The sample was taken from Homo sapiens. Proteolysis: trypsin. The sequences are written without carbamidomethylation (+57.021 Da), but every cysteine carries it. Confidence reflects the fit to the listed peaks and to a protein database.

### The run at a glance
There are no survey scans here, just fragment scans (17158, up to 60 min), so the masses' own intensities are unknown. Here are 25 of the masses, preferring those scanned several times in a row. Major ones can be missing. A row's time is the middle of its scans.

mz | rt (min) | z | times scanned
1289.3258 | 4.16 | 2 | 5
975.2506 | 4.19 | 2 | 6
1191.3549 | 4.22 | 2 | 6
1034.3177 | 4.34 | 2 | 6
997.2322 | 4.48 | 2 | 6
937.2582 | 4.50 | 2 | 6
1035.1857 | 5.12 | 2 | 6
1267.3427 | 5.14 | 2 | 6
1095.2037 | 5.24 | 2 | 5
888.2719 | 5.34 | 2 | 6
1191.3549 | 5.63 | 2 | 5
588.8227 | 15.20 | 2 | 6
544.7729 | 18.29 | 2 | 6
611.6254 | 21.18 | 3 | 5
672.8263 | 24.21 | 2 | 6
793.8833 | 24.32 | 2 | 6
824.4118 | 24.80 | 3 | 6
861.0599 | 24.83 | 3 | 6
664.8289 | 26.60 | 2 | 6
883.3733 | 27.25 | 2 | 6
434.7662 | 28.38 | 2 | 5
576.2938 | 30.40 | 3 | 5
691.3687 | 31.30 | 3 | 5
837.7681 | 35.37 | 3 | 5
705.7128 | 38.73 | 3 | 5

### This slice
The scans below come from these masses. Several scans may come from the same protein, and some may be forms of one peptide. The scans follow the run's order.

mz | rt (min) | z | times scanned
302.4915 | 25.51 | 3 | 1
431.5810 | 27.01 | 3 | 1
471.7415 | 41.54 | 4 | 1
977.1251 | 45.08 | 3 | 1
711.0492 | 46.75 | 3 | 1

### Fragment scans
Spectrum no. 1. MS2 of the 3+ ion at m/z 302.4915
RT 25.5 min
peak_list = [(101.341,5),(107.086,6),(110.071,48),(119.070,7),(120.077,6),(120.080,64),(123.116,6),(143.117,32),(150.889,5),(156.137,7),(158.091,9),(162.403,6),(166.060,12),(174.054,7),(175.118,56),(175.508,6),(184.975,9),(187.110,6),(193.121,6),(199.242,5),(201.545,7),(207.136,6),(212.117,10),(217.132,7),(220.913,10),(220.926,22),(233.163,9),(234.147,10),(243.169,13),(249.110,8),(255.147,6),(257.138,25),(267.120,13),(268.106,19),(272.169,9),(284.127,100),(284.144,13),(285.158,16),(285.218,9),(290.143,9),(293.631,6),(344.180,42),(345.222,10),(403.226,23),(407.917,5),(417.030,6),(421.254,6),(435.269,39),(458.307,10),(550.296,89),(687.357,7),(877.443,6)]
Candidate sequences: {"AFHFLN(deam)R": "99%"}
Source protein: Scavenger receptor cysteine-rich domain-containing protein DMBT1 (DMBT1, Q9UGM3)
Annotated peaks:
550.296  y4
120.080  Imm-F
175.118  y1
110.071  Imm-H
344.180  y5++
403.226  y3
158.091  y1-NH3
290.143  y2
687.357  y5

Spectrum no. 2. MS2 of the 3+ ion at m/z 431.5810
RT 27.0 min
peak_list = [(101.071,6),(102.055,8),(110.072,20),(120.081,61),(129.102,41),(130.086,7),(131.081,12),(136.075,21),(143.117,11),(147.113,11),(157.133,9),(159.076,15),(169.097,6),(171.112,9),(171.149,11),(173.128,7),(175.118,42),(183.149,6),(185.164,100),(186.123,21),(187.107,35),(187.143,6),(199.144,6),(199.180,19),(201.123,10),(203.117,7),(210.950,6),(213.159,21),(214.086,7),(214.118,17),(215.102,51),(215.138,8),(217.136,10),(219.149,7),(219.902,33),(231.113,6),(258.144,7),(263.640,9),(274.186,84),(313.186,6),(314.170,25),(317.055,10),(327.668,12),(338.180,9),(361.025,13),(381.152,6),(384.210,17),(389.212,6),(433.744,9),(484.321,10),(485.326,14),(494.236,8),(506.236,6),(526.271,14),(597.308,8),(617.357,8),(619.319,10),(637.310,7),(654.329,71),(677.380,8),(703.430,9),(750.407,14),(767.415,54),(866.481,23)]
Candidate sequences: {"LVN(deam)VVLGAHN(deam)VR": "95%"}
Source protein: Myeloblastin (PRTN3, P24158)
Annotated peaks:
185.164  a2
274.186  y2
654.329  y6
767.415  y7
215.102  VN(deam) internal
175.118  y1
187.107  VN(deam)-CO internal
314.170  VN(deam)V internal
866.481  y8
213.159  b2
110.072  Imm-H
384.210  y7++
526.271  y4
327.668  y6++
143.117  LG-CO internal
171.149  VV-CO internal
263.640  y4++
433.744  y8++
171.112  LG internal
597.308  y5
389.212  y3
381.152  GAHN(deam) internal
199.144  VV internal

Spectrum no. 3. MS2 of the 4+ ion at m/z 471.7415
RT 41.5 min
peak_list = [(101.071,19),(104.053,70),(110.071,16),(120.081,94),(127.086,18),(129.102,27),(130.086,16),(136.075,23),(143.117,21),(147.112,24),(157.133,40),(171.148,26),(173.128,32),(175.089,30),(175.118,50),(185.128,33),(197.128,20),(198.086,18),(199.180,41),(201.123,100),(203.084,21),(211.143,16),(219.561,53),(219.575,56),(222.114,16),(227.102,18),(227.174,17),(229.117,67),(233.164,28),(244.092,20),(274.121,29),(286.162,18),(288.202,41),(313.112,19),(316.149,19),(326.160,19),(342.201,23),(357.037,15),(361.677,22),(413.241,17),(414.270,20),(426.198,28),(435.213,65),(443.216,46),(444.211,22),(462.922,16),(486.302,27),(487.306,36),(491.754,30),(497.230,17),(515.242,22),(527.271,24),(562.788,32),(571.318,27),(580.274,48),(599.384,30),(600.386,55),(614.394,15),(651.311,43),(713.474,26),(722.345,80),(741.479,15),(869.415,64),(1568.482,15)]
Candidate sequences: {"EVDVHAAFFHGQALTNK": "45%", "other": "55%"}
Source protein: Ceruloplasmin (CP, P00450), if the peptide is right
Annotated peaks:
201.123  a2
120.081  Imm-F
722.345  b7
229.117  b2
435.213  b8++
869.415  b8
580.274  b5
443.216  b4
651.311  b6
129.102  y1-H2O
147.112  y1
361.677  b7++
326.160  b6++
316.149  a3
101.071  Imm-Q
130.086  y1-NH3
110.071  Imm-H

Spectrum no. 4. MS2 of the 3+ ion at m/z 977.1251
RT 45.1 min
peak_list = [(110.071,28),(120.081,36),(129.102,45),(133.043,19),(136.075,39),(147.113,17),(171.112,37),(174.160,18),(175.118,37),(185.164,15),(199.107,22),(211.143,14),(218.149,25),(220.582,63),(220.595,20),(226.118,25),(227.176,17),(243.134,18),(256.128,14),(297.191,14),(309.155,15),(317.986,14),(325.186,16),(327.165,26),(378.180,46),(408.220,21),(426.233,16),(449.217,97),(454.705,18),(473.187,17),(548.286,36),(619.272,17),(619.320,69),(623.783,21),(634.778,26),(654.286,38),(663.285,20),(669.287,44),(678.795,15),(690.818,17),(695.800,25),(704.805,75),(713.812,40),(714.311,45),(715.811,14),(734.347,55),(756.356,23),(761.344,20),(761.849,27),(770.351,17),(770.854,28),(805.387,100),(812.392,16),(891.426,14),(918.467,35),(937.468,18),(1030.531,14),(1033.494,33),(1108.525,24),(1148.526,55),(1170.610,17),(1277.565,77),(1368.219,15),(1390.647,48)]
Candidate sequences: {"TPGAVNACHLSCSALLQ(deam)DN(deam)IADAVACAK": "99%"}
Source protein: Lysozyme C (LYZ, P61626)
Annotated peaks:
805.387  y8
449.217  y4
1277.565  y12
704.805  b14-H2O++
619.320  y6
1148.526  y11
734.347  y7
1390.647  y13
378.180  y3
714.311  b14++ 13C
129.102  y1-H2O
669.287  b13-H2O++
713.812  b14++
171.112  a2
548.286  y5
918.467  y9
1033.494  y10
110.071  Imm-H
770.854  b15++ 13C
761.849  b15-H2O++ 13C
634.778  b12++
327.165  b4
218.149  y2
226.118  PGA internal
1108.525  b11
199.107  b2
408.220  b5-H2O
761.344  b15-H2O++
133.043  Imm-C(cam)
454.705  b9++
243.134  LQ(deam) internal
473.187  LQ(deam)DN(deam) internal
770.351  b15++
227.176  LL internal
147.113  y1
325.186  PGAV internal
426.233  b5
309.155  b4-H2O
891.426  b17++
256.128  b3

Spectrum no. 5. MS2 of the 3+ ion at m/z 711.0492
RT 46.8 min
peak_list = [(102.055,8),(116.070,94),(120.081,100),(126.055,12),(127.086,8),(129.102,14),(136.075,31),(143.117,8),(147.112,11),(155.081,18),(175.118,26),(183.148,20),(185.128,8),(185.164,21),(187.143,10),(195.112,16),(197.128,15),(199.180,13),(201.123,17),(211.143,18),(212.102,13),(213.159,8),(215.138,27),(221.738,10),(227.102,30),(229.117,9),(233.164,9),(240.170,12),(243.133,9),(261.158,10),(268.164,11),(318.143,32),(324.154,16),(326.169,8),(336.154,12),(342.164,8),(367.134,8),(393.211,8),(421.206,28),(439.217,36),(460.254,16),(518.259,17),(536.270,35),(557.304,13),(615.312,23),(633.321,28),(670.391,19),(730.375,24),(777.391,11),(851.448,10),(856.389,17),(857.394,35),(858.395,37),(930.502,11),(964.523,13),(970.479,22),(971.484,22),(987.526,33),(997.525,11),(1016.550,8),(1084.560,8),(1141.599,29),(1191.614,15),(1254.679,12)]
Candidate sequences: {"IPPPPPAPYGPGIFPPPPPQ(deam)P": "98%"}
Source protein: Submaxillary gland androgen-regulated protein 3B (SMR3B, P02814)
Annotated peaks:
120.081  Imm-F
116.070  y1
439.217  y4
536.270  y5
987.526  b10
318.143  PYG internal
136.075  Imm-Y
227.102  y2-H2O
1141.599  b12
633.321  y6
421.206  y4-H2O
730.375  y7
615.312  PPPPPQ(deam) internal
183.148  a2
670.391  b7
155.081  GP internal
211.143  b2
518.259  PPPPQ(deam) internal
460.254  PPPPA internal
324.154  y3-H2O
195.112  PP internal
212.102  GPG internal
557.304  PPPPPA internal
1254.679  b13
268.164  PGI internal
930.502  b9
261.158  IF internal
233.164  IF-CO internal
342.164  y3
127.086  GP-CO internal

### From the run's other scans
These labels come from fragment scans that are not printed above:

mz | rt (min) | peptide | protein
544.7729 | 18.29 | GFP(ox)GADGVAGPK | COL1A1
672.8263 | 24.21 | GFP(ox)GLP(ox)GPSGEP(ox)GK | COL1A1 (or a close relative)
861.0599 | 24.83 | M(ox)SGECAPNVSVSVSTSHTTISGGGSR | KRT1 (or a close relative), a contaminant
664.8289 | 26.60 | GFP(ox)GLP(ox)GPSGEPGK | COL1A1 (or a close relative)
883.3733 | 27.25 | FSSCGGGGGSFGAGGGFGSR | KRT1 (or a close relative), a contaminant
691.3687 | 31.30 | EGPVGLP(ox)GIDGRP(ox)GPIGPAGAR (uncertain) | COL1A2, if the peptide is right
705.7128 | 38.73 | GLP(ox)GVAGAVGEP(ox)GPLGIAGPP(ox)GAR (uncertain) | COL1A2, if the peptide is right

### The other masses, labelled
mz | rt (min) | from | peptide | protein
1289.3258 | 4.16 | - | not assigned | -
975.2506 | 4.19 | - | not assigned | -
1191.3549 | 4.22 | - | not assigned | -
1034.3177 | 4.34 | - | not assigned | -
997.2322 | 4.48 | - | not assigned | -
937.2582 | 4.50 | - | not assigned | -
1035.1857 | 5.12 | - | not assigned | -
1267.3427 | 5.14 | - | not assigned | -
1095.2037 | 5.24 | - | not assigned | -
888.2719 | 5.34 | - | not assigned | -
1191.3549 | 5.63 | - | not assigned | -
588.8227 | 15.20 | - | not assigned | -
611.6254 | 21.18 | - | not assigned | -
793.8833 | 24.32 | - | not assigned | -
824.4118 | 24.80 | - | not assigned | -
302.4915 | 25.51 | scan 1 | AFHFLN(deam)R | DMBT1
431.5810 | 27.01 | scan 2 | LVN(deam)VVLGAHN(deam)VR | PRTN3
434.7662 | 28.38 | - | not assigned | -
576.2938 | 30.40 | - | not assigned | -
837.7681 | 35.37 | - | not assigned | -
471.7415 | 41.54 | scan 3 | EVDVHAAFFHGQALTNK (only a guess) | CP, if the peptide is right
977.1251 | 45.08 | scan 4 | TPGAVNACHLSCSALLQ(deam)DN(deam)IADAVACAK | LYZ
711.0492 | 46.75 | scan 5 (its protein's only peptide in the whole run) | IPPPPPAPYGPGIFPPPPPQ(deam)P | SMR3B (rests on one peptide)